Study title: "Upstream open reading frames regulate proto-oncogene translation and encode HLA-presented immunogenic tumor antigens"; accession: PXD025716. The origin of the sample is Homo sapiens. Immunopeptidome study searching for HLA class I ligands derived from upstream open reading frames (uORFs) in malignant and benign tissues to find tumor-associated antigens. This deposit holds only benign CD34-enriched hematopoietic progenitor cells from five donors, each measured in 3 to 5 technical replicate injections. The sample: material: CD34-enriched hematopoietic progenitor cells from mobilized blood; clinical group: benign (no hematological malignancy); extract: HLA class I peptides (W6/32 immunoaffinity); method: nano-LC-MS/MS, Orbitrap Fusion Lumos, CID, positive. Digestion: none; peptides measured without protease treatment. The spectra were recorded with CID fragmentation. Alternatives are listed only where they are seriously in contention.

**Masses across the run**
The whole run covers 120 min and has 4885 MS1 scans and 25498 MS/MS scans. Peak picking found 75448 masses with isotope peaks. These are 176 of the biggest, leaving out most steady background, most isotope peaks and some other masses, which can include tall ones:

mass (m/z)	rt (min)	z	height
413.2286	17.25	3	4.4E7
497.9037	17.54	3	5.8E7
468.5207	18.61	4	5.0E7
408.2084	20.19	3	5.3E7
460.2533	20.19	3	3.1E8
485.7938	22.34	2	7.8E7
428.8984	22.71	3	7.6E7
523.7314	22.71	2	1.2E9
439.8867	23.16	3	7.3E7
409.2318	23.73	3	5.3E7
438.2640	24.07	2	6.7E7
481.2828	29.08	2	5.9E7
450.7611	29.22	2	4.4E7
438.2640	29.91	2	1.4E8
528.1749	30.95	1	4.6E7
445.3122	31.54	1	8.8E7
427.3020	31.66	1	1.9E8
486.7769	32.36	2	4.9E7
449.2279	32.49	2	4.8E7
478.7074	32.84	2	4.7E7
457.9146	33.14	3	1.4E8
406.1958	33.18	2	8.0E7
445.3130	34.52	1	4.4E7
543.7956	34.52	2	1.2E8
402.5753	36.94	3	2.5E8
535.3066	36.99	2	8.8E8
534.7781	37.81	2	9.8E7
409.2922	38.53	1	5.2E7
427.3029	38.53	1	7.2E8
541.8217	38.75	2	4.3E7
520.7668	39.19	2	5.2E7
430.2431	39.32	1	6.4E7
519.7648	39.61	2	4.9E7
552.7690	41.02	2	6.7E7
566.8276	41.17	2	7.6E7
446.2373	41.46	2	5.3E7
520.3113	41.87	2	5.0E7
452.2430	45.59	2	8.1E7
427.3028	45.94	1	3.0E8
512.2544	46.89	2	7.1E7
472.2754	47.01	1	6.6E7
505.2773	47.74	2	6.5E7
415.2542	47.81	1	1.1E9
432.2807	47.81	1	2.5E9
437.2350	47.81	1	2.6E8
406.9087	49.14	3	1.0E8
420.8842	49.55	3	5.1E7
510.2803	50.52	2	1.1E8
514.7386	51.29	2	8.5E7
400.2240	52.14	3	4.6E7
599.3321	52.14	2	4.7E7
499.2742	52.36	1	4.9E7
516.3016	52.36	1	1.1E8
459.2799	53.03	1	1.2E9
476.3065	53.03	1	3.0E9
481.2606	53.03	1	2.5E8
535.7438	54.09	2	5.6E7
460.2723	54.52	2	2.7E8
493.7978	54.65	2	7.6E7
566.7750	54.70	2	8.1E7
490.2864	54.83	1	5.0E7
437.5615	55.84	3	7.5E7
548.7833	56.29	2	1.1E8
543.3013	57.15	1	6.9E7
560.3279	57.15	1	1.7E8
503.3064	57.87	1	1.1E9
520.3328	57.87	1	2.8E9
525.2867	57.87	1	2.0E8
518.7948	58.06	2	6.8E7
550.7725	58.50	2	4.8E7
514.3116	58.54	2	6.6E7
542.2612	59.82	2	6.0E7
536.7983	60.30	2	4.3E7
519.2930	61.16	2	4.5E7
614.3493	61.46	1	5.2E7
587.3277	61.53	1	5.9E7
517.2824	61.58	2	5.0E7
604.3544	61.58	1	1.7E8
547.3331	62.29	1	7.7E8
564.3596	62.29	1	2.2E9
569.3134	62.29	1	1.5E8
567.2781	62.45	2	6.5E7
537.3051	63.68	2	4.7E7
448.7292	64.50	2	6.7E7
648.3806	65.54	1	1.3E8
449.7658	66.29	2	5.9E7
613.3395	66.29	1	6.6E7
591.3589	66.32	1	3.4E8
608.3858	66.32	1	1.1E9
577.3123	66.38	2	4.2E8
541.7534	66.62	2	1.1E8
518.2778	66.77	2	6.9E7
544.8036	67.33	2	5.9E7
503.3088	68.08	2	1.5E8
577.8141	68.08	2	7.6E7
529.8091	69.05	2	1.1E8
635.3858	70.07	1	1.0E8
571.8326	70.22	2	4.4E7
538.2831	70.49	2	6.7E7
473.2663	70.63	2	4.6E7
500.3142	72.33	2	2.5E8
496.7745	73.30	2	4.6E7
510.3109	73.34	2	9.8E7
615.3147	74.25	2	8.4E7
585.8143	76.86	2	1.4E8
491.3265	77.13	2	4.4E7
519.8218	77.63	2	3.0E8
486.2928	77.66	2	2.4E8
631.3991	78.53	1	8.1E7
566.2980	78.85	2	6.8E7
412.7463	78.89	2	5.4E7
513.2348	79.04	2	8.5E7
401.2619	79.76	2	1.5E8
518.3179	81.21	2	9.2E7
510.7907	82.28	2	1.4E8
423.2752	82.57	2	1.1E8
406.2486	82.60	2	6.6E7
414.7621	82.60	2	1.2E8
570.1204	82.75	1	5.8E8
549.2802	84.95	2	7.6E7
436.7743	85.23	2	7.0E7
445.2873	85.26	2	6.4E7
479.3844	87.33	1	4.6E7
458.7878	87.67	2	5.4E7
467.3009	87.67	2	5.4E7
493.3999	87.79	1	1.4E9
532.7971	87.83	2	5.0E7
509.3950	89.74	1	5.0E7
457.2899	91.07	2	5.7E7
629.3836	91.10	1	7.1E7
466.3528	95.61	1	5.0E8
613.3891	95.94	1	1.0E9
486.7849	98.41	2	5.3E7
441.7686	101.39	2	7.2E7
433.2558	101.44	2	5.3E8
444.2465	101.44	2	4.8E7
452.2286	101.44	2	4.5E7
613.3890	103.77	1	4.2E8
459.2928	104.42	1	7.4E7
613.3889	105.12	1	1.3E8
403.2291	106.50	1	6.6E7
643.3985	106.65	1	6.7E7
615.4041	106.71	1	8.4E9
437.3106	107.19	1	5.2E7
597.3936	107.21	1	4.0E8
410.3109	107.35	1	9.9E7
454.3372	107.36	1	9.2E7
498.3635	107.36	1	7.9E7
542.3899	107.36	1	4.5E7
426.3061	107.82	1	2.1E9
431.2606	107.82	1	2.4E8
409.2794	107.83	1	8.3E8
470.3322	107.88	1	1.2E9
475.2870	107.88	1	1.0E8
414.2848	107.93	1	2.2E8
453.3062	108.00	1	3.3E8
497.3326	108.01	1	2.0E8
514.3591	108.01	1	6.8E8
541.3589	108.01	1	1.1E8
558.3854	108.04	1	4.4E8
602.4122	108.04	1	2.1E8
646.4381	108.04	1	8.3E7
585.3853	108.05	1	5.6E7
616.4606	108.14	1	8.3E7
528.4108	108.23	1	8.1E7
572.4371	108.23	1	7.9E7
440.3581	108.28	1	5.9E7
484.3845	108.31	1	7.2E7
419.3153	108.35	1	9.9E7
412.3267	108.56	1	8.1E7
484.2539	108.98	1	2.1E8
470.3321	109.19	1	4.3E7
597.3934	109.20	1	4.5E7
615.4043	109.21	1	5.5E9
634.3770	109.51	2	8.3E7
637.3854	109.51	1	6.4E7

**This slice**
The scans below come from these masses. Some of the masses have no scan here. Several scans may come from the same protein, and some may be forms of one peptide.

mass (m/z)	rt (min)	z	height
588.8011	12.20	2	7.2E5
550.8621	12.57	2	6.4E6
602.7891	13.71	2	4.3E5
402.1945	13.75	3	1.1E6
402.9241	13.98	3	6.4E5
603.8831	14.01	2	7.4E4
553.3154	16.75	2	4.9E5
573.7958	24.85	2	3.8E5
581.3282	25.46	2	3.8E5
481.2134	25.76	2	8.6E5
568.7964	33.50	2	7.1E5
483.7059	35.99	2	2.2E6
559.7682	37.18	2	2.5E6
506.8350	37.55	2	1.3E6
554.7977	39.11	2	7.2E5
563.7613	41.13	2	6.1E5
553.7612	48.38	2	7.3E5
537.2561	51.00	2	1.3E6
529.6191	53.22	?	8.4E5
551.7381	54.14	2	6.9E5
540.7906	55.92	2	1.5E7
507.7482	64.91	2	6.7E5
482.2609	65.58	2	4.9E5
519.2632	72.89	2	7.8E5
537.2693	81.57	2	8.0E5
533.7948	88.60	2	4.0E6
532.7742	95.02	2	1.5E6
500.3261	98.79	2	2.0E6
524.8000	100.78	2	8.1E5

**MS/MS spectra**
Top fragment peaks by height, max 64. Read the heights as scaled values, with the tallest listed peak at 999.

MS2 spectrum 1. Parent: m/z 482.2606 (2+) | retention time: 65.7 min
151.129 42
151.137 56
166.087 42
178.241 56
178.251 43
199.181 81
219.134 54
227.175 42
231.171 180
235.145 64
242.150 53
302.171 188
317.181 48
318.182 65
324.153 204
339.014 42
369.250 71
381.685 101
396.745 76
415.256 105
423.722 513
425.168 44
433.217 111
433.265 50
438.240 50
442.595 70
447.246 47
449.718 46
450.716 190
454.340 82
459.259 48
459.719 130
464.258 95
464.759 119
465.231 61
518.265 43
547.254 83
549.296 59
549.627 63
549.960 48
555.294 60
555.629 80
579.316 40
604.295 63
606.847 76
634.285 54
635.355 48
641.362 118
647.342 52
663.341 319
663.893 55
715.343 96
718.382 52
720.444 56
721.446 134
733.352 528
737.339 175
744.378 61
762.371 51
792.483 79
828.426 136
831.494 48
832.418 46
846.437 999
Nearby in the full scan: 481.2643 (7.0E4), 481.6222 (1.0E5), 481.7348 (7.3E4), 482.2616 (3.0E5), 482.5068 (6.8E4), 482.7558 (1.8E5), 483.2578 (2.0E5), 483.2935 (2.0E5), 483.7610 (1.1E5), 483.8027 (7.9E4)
Match: FIDGGGSVLV
Assignment confidence: very high
Protein: Dolichyl-diphosphooligosaccharide--protein glycosyltransferase 48 kDa subunit (DDOST, P39656)
Peaks accounted for:
y2 +LV: 231.17
b6: 547.25
b7 +S: 634.29
b8 +V: 733.35
b9 +L: 846.44
b8-H2O: 715.34
b9-H2O: 828.43

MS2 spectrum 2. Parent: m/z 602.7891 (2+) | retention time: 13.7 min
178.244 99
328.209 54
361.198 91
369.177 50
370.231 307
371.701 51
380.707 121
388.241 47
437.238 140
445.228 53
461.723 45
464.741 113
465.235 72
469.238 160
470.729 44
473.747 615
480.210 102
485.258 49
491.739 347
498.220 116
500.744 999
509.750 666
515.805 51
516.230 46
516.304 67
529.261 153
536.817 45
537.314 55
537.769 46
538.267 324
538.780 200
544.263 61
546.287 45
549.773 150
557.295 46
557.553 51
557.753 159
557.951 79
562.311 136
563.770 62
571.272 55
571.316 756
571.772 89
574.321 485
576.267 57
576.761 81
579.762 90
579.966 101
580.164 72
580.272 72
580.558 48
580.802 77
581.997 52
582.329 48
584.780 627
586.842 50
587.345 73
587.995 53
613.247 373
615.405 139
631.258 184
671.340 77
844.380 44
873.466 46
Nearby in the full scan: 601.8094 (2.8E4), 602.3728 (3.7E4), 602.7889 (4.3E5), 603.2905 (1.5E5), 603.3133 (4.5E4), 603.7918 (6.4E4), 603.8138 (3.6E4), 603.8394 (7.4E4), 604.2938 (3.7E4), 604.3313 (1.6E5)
Match: EEKEDGRRW
Assignment confidence: very high
Protein: BCL2/adenovirus E1B 19 kDa protein-interacting protein 2 (BNIP2, Q12982)
Peaks accounted for:
y2 +RW: 361.20
y4 +GR: 574.32
y7++ +KED: 473.75
y8++ +E: 538.27
b4: 516.23
b5 +D: 631.26
b7 +GR: 844.38
b8++ +R: 500.74
y4-NH3: 557.30
y5-H2O: 671.34
y7-H2O++: 464.74
y7-NH3++: 465.24
y8-H2O++: 529.26
b3-H2O: 369.18
b4-H2O: 498.22
b5-H2O: 613.25
b8-H2O++: 491.74
internal-GRR: 370.23
internal-DGRR: 485.26

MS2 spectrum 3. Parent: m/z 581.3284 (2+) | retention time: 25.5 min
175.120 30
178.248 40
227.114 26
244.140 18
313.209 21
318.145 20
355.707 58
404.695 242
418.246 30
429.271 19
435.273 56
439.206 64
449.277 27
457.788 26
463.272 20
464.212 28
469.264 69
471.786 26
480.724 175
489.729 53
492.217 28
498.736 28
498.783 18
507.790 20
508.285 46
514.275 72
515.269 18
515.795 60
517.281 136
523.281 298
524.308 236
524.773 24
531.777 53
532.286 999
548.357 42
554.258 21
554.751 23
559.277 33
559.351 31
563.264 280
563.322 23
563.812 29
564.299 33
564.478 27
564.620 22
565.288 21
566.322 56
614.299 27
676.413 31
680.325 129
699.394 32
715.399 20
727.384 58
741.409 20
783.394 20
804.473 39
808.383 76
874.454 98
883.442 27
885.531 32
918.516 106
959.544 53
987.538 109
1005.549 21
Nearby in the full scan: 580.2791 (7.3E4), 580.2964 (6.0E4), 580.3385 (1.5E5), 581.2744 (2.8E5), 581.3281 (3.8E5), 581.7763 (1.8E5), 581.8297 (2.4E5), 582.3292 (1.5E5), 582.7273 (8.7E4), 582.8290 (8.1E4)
Match: SRNQQIFLR
Assignment confidence: high
Protein: Growth factor receptor-bound protein 2 (GRB2, P62993)
Peaks accounted for:
y1 +R: 175.12
y3 +FL: 435.27
y4 +I: 548.36
y5 +Q: 676.41
y6 +Q: 804.47
y7 +N: 918.52
b2 +SR: 244.14
b5 +NQQ: 614.30
b6 +I: 727.38
b7 +F: 874.45
b8 +L: 987.54
y3-NH3: 418.25
b2-NH3: 227.11
a6: 699.39
a8: 959.54

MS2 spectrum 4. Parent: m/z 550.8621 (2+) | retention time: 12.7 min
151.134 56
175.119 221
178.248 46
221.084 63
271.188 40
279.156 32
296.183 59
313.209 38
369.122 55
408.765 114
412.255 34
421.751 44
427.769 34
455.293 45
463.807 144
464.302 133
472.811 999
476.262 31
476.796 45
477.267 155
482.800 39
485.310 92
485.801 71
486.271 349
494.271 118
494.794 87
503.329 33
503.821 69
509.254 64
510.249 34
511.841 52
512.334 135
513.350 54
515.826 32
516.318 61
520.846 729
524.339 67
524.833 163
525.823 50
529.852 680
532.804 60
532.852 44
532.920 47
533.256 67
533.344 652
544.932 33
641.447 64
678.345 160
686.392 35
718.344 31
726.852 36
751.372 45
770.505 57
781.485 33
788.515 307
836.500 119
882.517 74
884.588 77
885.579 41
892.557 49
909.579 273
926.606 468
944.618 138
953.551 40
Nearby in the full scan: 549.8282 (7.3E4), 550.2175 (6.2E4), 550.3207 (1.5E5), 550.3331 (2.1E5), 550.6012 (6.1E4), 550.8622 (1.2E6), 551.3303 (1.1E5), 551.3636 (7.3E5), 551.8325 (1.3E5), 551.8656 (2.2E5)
Match: RRFKPIKR
Assignment confidence: very high
Protein: Unconventional myosin-If (MYO1F, O00160)
Peaks accounted for:
y1 +R: 175.12
y4 +PIK: 513.35
y5 +K: 641.45
y6 +F: 788.52
y7 +R: 944.62
y7++: 472.81
b2 +RR: 313.21
b7: 926.61
b7++: 463.81
y7-NH3++: 464.30
b2-NH3: 296.18
b6-NH3: 781.49
b7-NH3: 909.58
b7-NH3++: 455.29

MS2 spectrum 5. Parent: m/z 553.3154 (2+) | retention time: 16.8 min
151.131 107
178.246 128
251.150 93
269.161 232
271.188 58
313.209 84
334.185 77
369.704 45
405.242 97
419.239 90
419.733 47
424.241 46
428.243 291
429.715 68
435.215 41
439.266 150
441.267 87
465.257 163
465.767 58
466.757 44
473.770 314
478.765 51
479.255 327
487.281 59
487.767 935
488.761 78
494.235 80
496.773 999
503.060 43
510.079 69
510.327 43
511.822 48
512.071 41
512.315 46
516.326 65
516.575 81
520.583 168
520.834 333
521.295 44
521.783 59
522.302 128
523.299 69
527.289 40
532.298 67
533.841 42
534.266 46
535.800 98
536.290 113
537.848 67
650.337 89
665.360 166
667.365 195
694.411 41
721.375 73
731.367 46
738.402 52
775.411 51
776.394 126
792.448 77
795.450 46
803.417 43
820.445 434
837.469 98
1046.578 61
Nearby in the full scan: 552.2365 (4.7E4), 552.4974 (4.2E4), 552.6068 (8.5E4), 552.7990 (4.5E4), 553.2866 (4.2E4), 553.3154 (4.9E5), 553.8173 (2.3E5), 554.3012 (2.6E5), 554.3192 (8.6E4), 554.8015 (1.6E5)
Match: RRQPEAVHL
Assignment confidence: very high
Protein: Nuclear pore complex protein Nup205 (NUP205, Q92621)
Peaks accounted for:
y2 +HL: 269.16
y4 +AV: 439.27
y6 +PE: 665.36
b2 +RR: 313.21
b3 +Q: 441.27
b5 +PE: 667.37
b5++: 334.19
b6 +A: 738.40
b6++: 369.70
b7 +V: 837.47
b7++: 419.24
b8++ +H: 487.77
y2-H2O: 251.15
y7-H2O: 775.41
y7-NH3: 776.39
b3-NH3: 424.24
b4-NH3: 521.30
b5-NH3: 650.34
b6-NH3: 721.38
b7-NH3: 820.45
b8-H2O++: 478.77
b8-NH3++: 479.26
internal-PEAVH: 534.27

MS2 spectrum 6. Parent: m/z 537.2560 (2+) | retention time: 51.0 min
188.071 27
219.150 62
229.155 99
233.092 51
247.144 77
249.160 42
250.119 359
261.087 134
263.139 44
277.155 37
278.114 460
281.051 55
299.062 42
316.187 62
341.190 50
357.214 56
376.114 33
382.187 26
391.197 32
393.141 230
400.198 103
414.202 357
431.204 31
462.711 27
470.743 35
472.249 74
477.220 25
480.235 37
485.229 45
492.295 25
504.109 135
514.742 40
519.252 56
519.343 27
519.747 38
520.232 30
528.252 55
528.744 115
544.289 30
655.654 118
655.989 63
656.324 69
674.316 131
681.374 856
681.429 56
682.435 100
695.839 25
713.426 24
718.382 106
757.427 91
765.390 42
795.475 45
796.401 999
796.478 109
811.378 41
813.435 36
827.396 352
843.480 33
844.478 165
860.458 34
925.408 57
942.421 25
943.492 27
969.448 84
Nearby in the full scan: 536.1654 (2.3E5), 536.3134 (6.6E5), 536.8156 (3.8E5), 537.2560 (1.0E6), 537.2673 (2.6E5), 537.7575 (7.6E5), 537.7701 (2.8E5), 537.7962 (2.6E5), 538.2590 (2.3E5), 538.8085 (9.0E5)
Match: NYDPALHPF
Assignment confidence: very high
Protein: DDB1- and CUL4-associated factor 13 (DCAF13, Q9NV06)
Peaks accounted for:
y2 +PF: 263.14
y3 +H: 400.20
y6 +PAL: 681.37
y6++: 341.19
y7 +D: 796.40
y8++ +Y: 480.24
b2 +NY: 278.11
b3 +D: 393.14
b6 +PAL: 674.32
b7 +H: 811.38
y3-H2O: 382.19
b2-NH3: 261.09
b3-NH3: 376.11
a2: 250.12
parent-H2O++: 528.25
parent-NH3++: 528.74

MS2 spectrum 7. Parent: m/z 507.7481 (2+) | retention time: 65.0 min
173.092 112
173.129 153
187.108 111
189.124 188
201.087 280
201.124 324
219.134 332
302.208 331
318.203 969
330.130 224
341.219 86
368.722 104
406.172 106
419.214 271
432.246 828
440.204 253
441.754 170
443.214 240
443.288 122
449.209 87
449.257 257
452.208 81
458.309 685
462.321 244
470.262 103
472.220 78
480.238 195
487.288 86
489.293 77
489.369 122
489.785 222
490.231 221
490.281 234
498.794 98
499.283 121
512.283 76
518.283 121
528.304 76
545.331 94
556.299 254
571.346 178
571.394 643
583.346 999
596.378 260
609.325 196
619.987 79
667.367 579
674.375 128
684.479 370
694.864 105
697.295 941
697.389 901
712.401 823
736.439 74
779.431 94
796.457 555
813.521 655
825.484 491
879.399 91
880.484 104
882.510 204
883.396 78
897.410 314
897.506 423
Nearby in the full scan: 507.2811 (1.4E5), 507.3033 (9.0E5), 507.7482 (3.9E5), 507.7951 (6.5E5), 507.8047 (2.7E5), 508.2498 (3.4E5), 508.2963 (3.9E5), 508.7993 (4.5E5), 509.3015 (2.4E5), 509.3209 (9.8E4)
Match: NYQSGFSLV
Assignment confidence: high
Protein: Formin-like protein 1 (FMNL1, O95466)
Peaks accounted for:
y3 +SLV: 318.20
y6 +SGF: 609.33
b3 +NYQ: 406.17
b6 +SGF: 697.30
b8 +SL: 897.41
b8-H2O: 879.40

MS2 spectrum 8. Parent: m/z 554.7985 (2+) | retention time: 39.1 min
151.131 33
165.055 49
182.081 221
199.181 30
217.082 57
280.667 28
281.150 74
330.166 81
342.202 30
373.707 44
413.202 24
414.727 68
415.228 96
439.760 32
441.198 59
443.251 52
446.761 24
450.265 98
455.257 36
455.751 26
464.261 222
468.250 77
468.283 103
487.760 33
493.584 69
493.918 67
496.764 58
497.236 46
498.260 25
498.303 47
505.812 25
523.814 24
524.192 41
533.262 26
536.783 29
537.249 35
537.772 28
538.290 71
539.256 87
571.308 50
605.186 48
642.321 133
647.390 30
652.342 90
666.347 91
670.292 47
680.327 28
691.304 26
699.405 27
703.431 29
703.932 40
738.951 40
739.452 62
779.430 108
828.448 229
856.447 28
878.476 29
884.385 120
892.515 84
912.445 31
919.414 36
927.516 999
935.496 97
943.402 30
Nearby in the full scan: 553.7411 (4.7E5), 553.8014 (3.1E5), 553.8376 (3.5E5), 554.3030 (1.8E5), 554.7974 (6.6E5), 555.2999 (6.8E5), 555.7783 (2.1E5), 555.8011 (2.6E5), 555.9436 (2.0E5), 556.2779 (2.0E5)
Match: SEILQKEVY
Assignment confidence: very high
Protein: Vacuolar protein sorting-associated protein 45 (VPS45, Q9NRW7)
Peaks accounted for:
y1 +Y: 182.08
y2 +V: 281.15
y4 +KE: 538.29
y5 +Q: 666.35
y6 +L: 779.43
y7 +I: 892.52
y7++: 446.76
b2 +SE: 217.08
b3 +I: 330.17
b4 +L: 443.25
b5 +Q: 571.31
b6 +K: 699.41
b7 +E: 828.45
b7++: 414.73
b8 +V: 927.52
b8++: 464.26
b8-H2O++: 455.26
b8-NH3++: 455.75

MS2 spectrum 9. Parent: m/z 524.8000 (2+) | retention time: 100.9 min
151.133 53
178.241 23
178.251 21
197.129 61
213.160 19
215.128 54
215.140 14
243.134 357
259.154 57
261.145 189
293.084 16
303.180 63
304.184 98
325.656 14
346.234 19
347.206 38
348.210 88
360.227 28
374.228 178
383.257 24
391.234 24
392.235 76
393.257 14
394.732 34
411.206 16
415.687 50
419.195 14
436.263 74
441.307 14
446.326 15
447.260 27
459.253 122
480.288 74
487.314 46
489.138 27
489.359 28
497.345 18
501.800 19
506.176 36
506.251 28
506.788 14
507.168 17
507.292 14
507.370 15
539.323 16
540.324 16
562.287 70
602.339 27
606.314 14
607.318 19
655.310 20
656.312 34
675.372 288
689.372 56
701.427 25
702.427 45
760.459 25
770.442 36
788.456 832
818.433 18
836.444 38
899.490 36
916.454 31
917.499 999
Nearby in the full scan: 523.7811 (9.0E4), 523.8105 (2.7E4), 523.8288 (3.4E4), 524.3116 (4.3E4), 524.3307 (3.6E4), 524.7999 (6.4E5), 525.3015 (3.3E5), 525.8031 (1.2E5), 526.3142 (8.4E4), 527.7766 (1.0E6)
Match: VLFSDLIEL
Assignment confidence: very high
Protein: Unconventional myosin-If (MYO1F, O00160)
Peaks accounted for:
y2 +EL: 261.15
y3 +I: 374.23
y4 +L: 487.31
y5 +D: 602.34
y6 +S: 689.37
y7 +F: 836.44
b2 +VL: 213.16
b3 +F: 360.23
b4 +S: 447.26
b5 +D: 562.29
b6 +L: 675.37
b7 +I: 788.46
b8 +E: 917.50
y2-H2O: 243.13
y7-H2O: 818.43
b7-H2O: 770.44
b8-H2O: 899.49
a7: 760.46

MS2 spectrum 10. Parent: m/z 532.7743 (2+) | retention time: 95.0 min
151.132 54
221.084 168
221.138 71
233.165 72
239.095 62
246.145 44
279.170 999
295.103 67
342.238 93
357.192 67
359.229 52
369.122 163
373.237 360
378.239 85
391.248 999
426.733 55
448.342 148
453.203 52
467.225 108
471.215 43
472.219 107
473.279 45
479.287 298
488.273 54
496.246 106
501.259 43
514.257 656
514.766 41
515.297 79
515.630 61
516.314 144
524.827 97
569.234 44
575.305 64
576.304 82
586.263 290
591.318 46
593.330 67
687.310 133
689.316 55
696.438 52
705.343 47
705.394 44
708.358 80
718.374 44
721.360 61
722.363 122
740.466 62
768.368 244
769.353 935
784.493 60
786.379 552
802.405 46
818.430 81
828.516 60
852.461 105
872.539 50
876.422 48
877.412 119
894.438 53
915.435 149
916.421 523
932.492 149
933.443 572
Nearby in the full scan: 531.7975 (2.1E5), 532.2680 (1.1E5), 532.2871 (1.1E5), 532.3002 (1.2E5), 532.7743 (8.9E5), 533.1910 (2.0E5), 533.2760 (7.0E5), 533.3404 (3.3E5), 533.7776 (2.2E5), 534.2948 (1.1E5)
Match: PWTSNTVFL
Assignment confidence: very high
Protein: Oxoeicosanoid receptor 1 (OXER1, Q8TDS5)
Peaks accounted for:
y2 +FL: 279.17
y3 +V: 378.24
y4 +T: 479.29
y5 +N: 593.33
b4: 472.22
b5 +N: 586.26
b6 +T: 687.31
b7 +V: 786.38
b8 +F: 933.44
y5-NH3: 576.30
b5-NH3: 569.23
b7-H2O: 768.37
b7-NH3: 769.35
b8-H2O: 915.44
b8-NH3: 916.42
a3: 357.19

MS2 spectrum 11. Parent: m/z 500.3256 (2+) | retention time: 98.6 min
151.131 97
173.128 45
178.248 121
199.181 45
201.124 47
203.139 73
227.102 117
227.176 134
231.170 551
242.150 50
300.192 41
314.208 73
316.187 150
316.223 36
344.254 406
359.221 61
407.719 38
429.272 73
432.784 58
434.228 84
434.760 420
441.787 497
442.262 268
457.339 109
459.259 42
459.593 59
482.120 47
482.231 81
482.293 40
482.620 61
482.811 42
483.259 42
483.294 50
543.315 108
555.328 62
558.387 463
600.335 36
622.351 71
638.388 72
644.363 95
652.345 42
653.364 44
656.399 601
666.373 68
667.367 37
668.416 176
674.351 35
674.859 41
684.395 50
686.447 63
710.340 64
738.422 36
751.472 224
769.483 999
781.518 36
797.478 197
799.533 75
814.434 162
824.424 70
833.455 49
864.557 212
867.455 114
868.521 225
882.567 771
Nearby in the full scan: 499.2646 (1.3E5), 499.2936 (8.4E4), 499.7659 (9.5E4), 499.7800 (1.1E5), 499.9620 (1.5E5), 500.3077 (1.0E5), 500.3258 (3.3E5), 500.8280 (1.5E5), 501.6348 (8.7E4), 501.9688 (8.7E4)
Match: SILQTLILV
Assignment confidence: very high
Protein: Transmembrane emp24 domain-containing protein 9 (TMED9, Q9BVK6)
Peaks accounted for:
y2 +LV: 231.17
y3 +I: 344.25
y4 +L: 457.34
y5 +T: 558.39
y6 +Q: 686.45
y7 +L: 799.53
b2 +SI: 201.12
b3 +L: 314.21
b4 +Q: 442.26
b5 +T: 543.32
b6 +L: 656.40
b7 +I: 769.48
b8 +L: 882.57
y7-H2O: 781.52
b6-H2O: 638.39
b7-H2O: 751.47
b8-H2O: 864.56
a2: 173.13
internal-IL-CO: 199.18
internal-IL: 227.18
internal-LQ: 242.15

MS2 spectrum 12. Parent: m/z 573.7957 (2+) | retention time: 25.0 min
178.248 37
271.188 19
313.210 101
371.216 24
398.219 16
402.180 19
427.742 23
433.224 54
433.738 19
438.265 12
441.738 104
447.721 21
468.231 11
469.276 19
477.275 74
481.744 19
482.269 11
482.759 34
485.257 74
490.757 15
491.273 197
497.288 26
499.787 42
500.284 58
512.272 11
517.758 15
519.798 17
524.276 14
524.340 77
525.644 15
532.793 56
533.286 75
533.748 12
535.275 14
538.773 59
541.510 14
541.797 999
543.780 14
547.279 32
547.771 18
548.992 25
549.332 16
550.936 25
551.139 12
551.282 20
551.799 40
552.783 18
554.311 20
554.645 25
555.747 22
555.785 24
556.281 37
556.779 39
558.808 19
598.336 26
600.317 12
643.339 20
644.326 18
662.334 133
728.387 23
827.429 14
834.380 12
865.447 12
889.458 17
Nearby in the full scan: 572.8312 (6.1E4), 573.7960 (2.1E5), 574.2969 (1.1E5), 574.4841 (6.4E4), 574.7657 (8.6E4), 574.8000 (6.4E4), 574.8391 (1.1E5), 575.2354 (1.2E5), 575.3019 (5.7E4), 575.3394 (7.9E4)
Match: RRGDFIHVM[Oxidation]
Assignment confidence: very high
Protein: Growth factor receptor-bound protein 2 (GRB2, P62993)
Peaks accounted for:
y3 +HVM[Oxidation]: 402.18
y5 +FI: 662.33
y7 +GD: 834.38
b2 +RR: 313.21
b4 +GD: 485.26
b7++ +FIH: 441.74
b8++ +V: 491.27
y5-CH4SO: 598.34
b4-NH3: 468.23
b6-NH3: 728.39
b7-NH3: 865.45
b7-NH3++: 433.22
b8-H2O++: 482.27
b8-NH3++: 482.76
parent-CH4SO++: 541.80
internal-FIH: 398.22
internal-FIHV: 497.29

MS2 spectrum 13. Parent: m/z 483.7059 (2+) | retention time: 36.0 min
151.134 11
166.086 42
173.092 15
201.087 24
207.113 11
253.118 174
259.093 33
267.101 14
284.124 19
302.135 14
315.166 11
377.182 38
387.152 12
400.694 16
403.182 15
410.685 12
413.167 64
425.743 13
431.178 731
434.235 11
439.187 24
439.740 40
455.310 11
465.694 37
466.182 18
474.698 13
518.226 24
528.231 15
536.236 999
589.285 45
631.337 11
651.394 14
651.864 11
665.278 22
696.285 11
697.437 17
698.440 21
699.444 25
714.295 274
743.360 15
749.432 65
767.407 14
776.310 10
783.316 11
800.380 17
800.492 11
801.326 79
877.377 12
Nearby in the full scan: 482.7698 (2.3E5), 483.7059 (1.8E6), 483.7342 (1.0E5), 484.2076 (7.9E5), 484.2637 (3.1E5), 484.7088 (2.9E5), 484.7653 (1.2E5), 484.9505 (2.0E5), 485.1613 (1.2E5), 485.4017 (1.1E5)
Match: ATEEPGESF
Assignment confidence: very high
Protein: Interleukin-32 (IL32, P24001)
Peaks accounted for:
y1 +F: 166.09
y2 +S: 253.12
y4 +GE: 439.19
y5 +P: 536.24
y6 +E: 665.28
b2 +AT: 173.09
b3 +E: 302.14
b4 +E: 431.18
b5 +P: 528.23
b7 +GE: 714.30
b8 +S: 801.33
y5-H2O: 518.23
y7-H2O: 776.31
b3-H2O: 284.12
b4-H2O: 413.17
b7-H2O: 696.29
b8-H2O: 783.32
a4: 403.18
parent-H2O++: 474.70
internal-EE: 259.09

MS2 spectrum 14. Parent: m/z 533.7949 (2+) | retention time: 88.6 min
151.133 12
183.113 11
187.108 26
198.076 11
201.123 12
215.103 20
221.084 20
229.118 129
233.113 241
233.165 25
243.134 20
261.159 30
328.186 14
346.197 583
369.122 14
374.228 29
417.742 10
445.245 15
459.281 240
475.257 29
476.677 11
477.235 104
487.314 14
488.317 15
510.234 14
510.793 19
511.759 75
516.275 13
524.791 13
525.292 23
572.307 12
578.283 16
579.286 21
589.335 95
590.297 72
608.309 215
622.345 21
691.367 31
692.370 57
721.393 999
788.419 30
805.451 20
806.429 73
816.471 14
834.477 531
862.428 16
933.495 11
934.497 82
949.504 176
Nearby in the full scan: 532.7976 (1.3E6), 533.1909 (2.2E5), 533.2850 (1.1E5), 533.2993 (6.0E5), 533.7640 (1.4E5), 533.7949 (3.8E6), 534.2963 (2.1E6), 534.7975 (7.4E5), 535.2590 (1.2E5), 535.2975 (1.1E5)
Match: FLPSYIIDV
Assignment confidence: very high
Protein: Cleavage and polyadenylation specificity factor subunit 1 (CPSF1, Q10570)
Peaks accounted for:
y2 +DV: 233.11
y3 +I: 346.20
y4 +I: 459.28
y5 +Y: 622.35
y7 +PS: 806.43
b2 +FL: 261.16
b4 +PS: 445.25
b5 +Y: 608.31
b6 +I: 721.39
b7 +I: 834.48
b8 +D: 949.50
y2-H2O: 215.10
y3-H2O: 328.19
y6-H2O: 691.37
y7-H2O: 788.42
b5-H2O: 590.30
b7-H2O: 816.47
a2: 233.17
parent-H2O++: 524.79
internal-ID-CO: 201.12
internal-ID: 229.12
Apparently also in the isolation window: YLTAEILEL (2+, m/z 532.80): y3 374.23, y4 487.31, b5 578.28, b8 933.50

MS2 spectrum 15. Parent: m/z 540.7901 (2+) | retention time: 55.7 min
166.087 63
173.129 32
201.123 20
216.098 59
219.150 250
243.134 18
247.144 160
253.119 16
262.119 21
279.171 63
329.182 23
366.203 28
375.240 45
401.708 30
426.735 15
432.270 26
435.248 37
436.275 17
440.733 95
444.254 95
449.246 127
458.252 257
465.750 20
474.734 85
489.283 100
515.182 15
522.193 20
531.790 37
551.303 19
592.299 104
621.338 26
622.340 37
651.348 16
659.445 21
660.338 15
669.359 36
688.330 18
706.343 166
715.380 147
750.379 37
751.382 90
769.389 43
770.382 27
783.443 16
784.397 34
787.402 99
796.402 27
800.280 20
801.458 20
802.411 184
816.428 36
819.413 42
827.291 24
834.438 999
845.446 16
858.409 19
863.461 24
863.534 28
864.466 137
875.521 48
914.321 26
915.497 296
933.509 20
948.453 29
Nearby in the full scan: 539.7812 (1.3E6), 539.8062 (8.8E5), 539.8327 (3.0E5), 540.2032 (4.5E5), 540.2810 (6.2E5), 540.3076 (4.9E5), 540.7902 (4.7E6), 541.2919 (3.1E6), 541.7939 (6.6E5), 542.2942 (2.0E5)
Match: FVKNPESLF
Assignment confidence: very high
Protein: Unconventional myosin-If (MYO1F, O00160)
Peaks accounted for:
y1 +F: 166.09
y2 +L: 279.17
y3 +S: 366.20
y5 +PE: 592.30
y6 +N: 706.34
y7 +K: 834.44
y8 +V: 933.51
b2 +FV: 247.14
b3 +K: 375.24
b4 +N: 489.28
b6 +PE: 715.38
b7 +S: 802.41
b7++: 401.71
b8 +L: 915.50
b8++: 458.25
y6-H2O: 688.33
y7-H2O: 816.43
b7-H2O: 784.40
b8-H2O++: 449.25
a2: 219.15
parent-H2O++: 531.79
internal-SL-CO: 173.13
internal-SL: 201.12

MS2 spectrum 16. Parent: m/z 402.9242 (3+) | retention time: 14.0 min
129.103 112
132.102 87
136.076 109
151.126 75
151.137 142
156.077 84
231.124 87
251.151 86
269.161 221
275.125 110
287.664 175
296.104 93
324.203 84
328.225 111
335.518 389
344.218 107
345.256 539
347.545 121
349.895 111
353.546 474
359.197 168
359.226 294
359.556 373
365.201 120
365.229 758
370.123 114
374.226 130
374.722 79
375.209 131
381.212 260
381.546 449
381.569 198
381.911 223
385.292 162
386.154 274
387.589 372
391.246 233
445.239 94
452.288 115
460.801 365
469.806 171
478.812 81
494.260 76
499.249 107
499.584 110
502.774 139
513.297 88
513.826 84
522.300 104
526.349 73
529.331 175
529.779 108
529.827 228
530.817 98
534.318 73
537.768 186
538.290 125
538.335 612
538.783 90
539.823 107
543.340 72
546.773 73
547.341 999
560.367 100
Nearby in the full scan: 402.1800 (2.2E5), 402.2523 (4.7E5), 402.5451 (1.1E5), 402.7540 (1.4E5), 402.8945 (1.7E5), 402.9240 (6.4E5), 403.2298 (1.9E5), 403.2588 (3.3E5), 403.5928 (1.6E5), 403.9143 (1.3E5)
Match: KRFKLKHHL
Assignment confidence: very high
Protein: Zinc finger and BTB domain-containing protein 9 (ZBTB9, Q96C00)
Peaks accounted for:
y1 +L: 132.10
y2 +H: 269.16
y4 +KH: 534.32
y5++ +L: 324.20
b4: 560.37
b7++ +LKH: 469.81
b8++ +H: 538.34
y2-H2O: 251.15
b4-NH3: 543.34
b5-H2O++: 328.23
b7-H2O++: 460.80
b8-H2O++: 529.33
b8-NH3++: 529.83

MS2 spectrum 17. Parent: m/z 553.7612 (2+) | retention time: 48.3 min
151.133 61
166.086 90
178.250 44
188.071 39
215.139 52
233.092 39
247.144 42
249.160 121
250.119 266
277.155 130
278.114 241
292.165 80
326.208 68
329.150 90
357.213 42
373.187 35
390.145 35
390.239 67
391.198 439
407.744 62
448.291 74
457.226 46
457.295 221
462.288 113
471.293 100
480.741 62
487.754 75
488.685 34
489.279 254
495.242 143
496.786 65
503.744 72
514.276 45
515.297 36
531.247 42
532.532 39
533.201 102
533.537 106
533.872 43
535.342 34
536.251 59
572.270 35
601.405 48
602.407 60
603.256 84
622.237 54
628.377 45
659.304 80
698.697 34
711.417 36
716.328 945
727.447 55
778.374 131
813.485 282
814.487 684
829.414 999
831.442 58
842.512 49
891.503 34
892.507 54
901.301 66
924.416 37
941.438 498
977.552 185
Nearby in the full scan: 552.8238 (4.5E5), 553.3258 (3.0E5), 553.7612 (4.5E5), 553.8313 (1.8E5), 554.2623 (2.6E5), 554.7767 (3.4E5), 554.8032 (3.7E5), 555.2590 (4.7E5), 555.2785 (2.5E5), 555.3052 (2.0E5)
Match: NYIGSDKYF
Assignment confidence: very high
Protein: Serum amyloid A-1 protein (SAA1, P0DJI8) (or a close relative)
Peaks accounted for:
y1 +F: 166.09
y2 +Y: 329.15
y4 +DK: 572.27
y5 +S: 659.30
y6 +G: 716.33
y7 +I: 829.41
b2 +NY: 278.11
b3 +I: 391.20
b7: 778.37
b8 +Y: 941.44
b3-H2O: 373.19
b8-NH3: 924.42
a2: 250.12
internal-YI-CO: 249.16
internal-YI: 277.16
internal-KY: 292.17

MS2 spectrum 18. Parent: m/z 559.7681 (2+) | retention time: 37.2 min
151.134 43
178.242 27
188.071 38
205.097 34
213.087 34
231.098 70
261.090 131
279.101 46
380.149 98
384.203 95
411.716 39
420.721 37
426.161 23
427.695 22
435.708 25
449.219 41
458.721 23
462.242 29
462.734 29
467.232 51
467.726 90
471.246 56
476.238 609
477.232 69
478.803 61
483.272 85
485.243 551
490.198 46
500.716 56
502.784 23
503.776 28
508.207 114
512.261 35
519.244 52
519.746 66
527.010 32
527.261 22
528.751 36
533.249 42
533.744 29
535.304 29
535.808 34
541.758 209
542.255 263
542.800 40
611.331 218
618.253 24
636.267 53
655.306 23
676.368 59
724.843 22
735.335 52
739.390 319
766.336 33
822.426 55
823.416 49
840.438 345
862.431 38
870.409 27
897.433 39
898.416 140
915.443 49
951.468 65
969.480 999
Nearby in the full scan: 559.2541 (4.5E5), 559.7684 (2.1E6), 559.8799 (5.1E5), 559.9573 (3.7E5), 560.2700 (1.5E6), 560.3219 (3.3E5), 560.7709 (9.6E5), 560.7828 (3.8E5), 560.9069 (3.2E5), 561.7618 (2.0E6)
Match: VFHVQQTEM
Assignment confidence: very high
Protein: Signal-regulatory protein delta (SIRPD, Q9H106)
Peaks accounted for:
y2 +EM: 279.10
y3 +T: 380.15
y4 +Q: 508.21
y5 +Q: 636.27
y6 +V: 735.34
b3 +VFH: 384.20
b4 +V: 483.27
b5 +Q: 611.33
b6 +Q: 739.39
b7 +T: 840.44
b7++: 420.72
b8 +E: 969.48
b8++: 485.24
y2-H2O: 261.09
y4-H2O: 490.20
y5-H2O: 618.25
y7-H2O++: 427.70
b7-H2O: 822.43
b7-NH3: 823.42
b7-H2O++: 411.72
b8-H2O: 951.47
b8-H2O++: 476.24
internal-TE-H2O: 213.09
internal-TE: 231.10
internal-FHVQ: 512.26

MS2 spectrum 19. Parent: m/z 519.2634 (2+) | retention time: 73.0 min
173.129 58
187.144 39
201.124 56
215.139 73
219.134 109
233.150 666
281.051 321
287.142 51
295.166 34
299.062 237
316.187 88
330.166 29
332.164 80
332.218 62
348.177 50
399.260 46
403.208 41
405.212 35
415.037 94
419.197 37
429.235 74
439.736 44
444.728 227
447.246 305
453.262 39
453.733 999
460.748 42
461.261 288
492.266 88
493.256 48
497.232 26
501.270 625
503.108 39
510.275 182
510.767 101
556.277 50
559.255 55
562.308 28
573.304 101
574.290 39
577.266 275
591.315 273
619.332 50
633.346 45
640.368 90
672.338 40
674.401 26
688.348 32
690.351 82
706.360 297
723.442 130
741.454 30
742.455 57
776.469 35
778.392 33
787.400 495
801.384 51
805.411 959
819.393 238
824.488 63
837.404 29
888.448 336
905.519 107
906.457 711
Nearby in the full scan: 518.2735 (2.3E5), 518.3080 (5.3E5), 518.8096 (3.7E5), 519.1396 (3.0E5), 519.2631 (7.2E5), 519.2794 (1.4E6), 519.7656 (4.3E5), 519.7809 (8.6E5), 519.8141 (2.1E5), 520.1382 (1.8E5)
Match: SLMSGTLESL
Assignment confidence: very high
Protein: TBC1 domain family member 10B (TBC1D10B, Q4KMP7)
Peaks accounted for:
y2 +SL: 219.13
y3 +E: 348.18
y4 +L: 461.26
y5 +T: 562.31
y6 +G: 619.33
y7 +S: 706.36
y8 +M: 837.40
b2 +SL: 201.12
b3 +M: 332.16
b4 +S: 419.20
b6 +GT: 577.27
b7 +L: 690.35
b8 +E: 819.39
y3-H2O: 330.17
y7-H2O: 688.35
b6-H2O: 559.26
b7-H2O: 672.34
b8-H2O: 801.38
a2: 173.13
Apparently also in the isolation window: QLYSVDVTL (2+, m/z 519.28): y2 233.15, y3 332.22, b3 405.21, y4 447.25, b5 591.32, y6 633.35, b7 805.41, b8 906.46

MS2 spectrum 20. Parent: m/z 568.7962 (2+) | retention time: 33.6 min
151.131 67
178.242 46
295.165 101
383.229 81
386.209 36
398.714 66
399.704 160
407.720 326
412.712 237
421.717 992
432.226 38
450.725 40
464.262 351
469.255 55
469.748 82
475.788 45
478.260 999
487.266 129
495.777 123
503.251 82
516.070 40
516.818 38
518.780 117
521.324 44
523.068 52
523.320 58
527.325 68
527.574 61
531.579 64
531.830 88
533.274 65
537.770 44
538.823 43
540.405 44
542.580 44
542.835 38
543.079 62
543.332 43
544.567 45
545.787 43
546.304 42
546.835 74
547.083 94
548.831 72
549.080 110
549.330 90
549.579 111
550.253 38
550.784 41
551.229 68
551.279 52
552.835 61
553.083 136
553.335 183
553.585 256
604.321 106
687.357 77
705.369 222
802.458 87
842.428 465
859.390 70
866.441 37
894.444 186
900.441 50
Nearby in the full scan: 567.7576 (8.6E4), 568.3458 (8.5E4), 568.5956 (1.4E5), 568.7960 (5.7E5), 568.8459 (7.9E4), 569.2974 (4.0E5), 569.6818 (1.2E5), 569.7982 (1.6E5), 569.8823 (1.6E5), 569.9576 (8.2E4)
Match: NRLGYTHLY
Assignment confidence: very high
Protein: Dolichyl-diphosphooligosaccharide--protein glycosyltransferase 48 kDa subunit (DDOST, P39656)
Peaks accounted for:
y2 +LY: 295.17
y3 +H: 432.23
y4 +T: 533.27
y7 +LGY: 866.44
b5: 604.32
b6 +T: 705.37
b7 +H: 842.43
b7++: 421.72
b8++ +L: 478.26
b6-H2O: 687.36
b7-H2O++: 412.71
b8-H2O++: 469.26
b8-NH3++: 469.75

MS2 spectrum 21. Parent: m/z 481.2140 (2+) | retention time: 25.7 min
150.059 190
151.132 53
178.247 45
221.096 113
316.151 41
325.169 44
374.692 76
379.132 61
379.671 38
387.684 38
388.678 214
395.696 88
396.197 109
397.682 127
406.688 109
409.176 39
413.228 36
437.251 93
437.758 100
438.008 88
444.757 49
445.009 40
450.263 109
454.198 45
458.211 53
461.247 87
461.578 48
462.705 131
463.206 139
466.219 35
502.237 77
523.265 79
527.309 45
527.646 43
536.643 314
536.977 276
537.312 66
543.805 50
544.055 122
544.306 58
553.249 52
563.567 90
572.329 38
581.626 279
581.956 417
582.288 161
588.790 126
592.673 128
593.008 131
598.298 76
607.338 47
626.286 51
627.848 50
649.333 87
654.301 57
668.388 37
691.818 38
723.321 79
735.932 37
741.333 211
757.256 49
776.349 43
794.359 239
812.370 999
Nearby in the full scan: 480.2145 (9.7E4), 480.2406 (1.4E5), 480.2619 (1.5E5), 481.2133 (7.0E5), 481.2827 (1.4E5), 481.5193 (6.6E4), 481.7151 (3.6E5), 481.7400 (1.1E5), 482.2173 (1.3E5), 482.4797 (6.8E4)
Match: WAHASTSAM
Assignment confidence: very high
Protein: Cathepsin Z (CTSZ, Q9UBR2)
Peaks accounted for:
y1 +M: 150.06
y2 +A: 221.10
y4 +TS: 409.18
b4: 466.22
b5 +S: 553.25
b6 +T: 654.30
b7 +S: 741.33
b8 +A: 812.37
b8++: 406.69
b7-H2O: 723.32
b8-H2O: 794.36
b8-H2O++: 397.68

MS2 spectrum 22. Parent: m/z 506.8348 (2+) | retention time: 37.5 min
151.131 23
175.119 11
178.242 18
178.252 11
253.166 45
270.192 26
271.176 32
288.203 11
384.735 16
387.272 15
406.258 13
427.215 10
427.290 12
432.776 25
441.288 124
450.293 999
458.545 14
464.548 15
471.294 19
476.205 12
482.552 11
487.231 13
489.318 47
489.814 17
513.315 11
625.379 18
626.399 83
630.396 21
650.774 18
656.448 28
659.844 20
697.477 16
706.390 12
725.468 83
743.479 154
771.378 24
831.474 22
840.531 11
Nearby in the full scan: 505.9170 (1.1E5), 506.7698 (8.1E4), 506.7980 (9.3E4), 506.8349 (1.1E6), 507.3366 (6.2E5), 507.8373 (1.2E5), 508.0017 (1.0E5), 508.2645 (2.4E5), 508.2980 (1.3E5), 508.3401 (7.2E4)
Match: LRSGVIVRL
Assignment confidence: very high
Protein: Nuclear pore complex protein Nup205 (NUP205, Q92621)
Peaks accounted for:
y2 +RL: 288.20
y3 +V: 387.27
y6 +GVI: 656.45
y7 +S: 743.48
y8++ +R: 450.29
b2 +LR: 270.19
b5 +SGV: 513.32
b6 +I: 626.40
b7 +V: 725.47
b8++ +R: 441.29
y2-NH3: 271.18
b2-NH3: 253.17
b8-NH3++: 432.78
a7: 697.48

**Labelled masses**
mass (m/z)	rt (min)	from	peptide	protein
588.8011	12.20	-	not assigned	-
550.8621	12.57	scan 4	RRFKPIKR	MYO1F
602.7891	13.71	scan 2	EEKEDGRRW	BNIP2
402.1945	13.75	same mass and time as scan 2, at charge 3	EEKEDGRRW	BNIP2
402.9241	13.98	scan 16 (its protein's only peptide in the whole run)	KRFKLKHHL	ZBTB9 (rests on one peptide)
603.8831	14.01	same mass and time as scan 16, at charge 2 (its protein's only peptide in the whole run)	KRFKLKHHL	ZBTB9 (rests on one peptide)
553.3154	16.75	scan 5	RRQPEAVHL	NUP205
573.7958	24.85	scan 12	RRGDFIHVM[Oxidation]	GRB2
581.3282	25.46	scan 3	SRNQQIFLR	GRB2
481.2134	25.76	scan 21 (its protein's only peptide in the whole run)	WAHASTSAM	CTSZ (rests on one peptide)
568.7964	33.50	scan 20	NRLGYTHLY	DDOST
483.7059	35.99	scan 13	ATEEPGESF	IL32
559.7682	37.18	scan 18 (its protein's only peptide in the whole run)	VFHVQQTEM	SIRPD (rests on one peptide)
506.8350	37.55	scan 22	LRSGVIVRL	NUP205
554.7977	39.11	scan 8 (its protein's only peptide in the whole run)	SEILQKEVY	VPS45 (rests on one peptide)
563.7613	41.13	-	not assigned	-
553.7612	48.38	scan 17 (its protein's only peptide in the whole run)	NYIGSDKYF	SAA1 (or a close relative) (rests on one peptide)
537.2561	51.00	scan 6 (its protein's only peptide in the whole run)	NYDPALHPF	DCAF13 (rests on one peptide)
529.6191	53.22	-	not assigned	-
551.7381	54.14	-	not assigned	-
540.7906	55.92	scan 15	FVKNPESLF	MYO1F
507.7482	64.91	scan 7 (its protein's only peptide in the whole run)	NYQSGFSLV	FMNL1 (rests on one peptide)
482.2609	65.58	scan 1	FIDGGGSVLV	DDOST
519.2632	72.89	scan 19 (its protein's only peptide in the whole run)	SLMSGTLESL	TBC1D10B (rests on one peptide)
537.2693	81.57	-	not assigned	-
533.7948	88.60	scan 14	FLPSYIIDV	CPSF1
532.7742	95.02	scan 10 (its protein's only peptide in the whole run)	PWTSNTVFL	OXER1 (rests on one peptide)
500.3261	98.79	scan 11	SILQTLILV	TMED9
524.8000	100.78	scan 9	VLFSDLIEL	MYO1F

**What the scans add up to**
- Scans 1 and 20: 2 peptides of Dolichyl-diphosphooligosaccharide--protein glycosyltransferase 48 kDa subunit (DDOST, P39656). These scans cover residues 119-128 and 395-403 of its 456 residues.
- Scans 3 and 12: 2 peptides of Growth factor receptor-bound protein 2 (GRB2, P62993). These scans cover residues 141-149 and 178-186 of its 217 residues.
- Scans 4, 9 and 15: 3 peptides of Unconventional myosin-If (MYO1F, O00160). These scans cover residues 523-531, 675-683 and 773-780 of its 1098 residues.
- Scans 5 and 22: 2 peptides of Nuclear pore complex protein Nup205 (NUP205, Q92621). These scans cover residues 30-38 and 1574-1582 of its 2012 residues.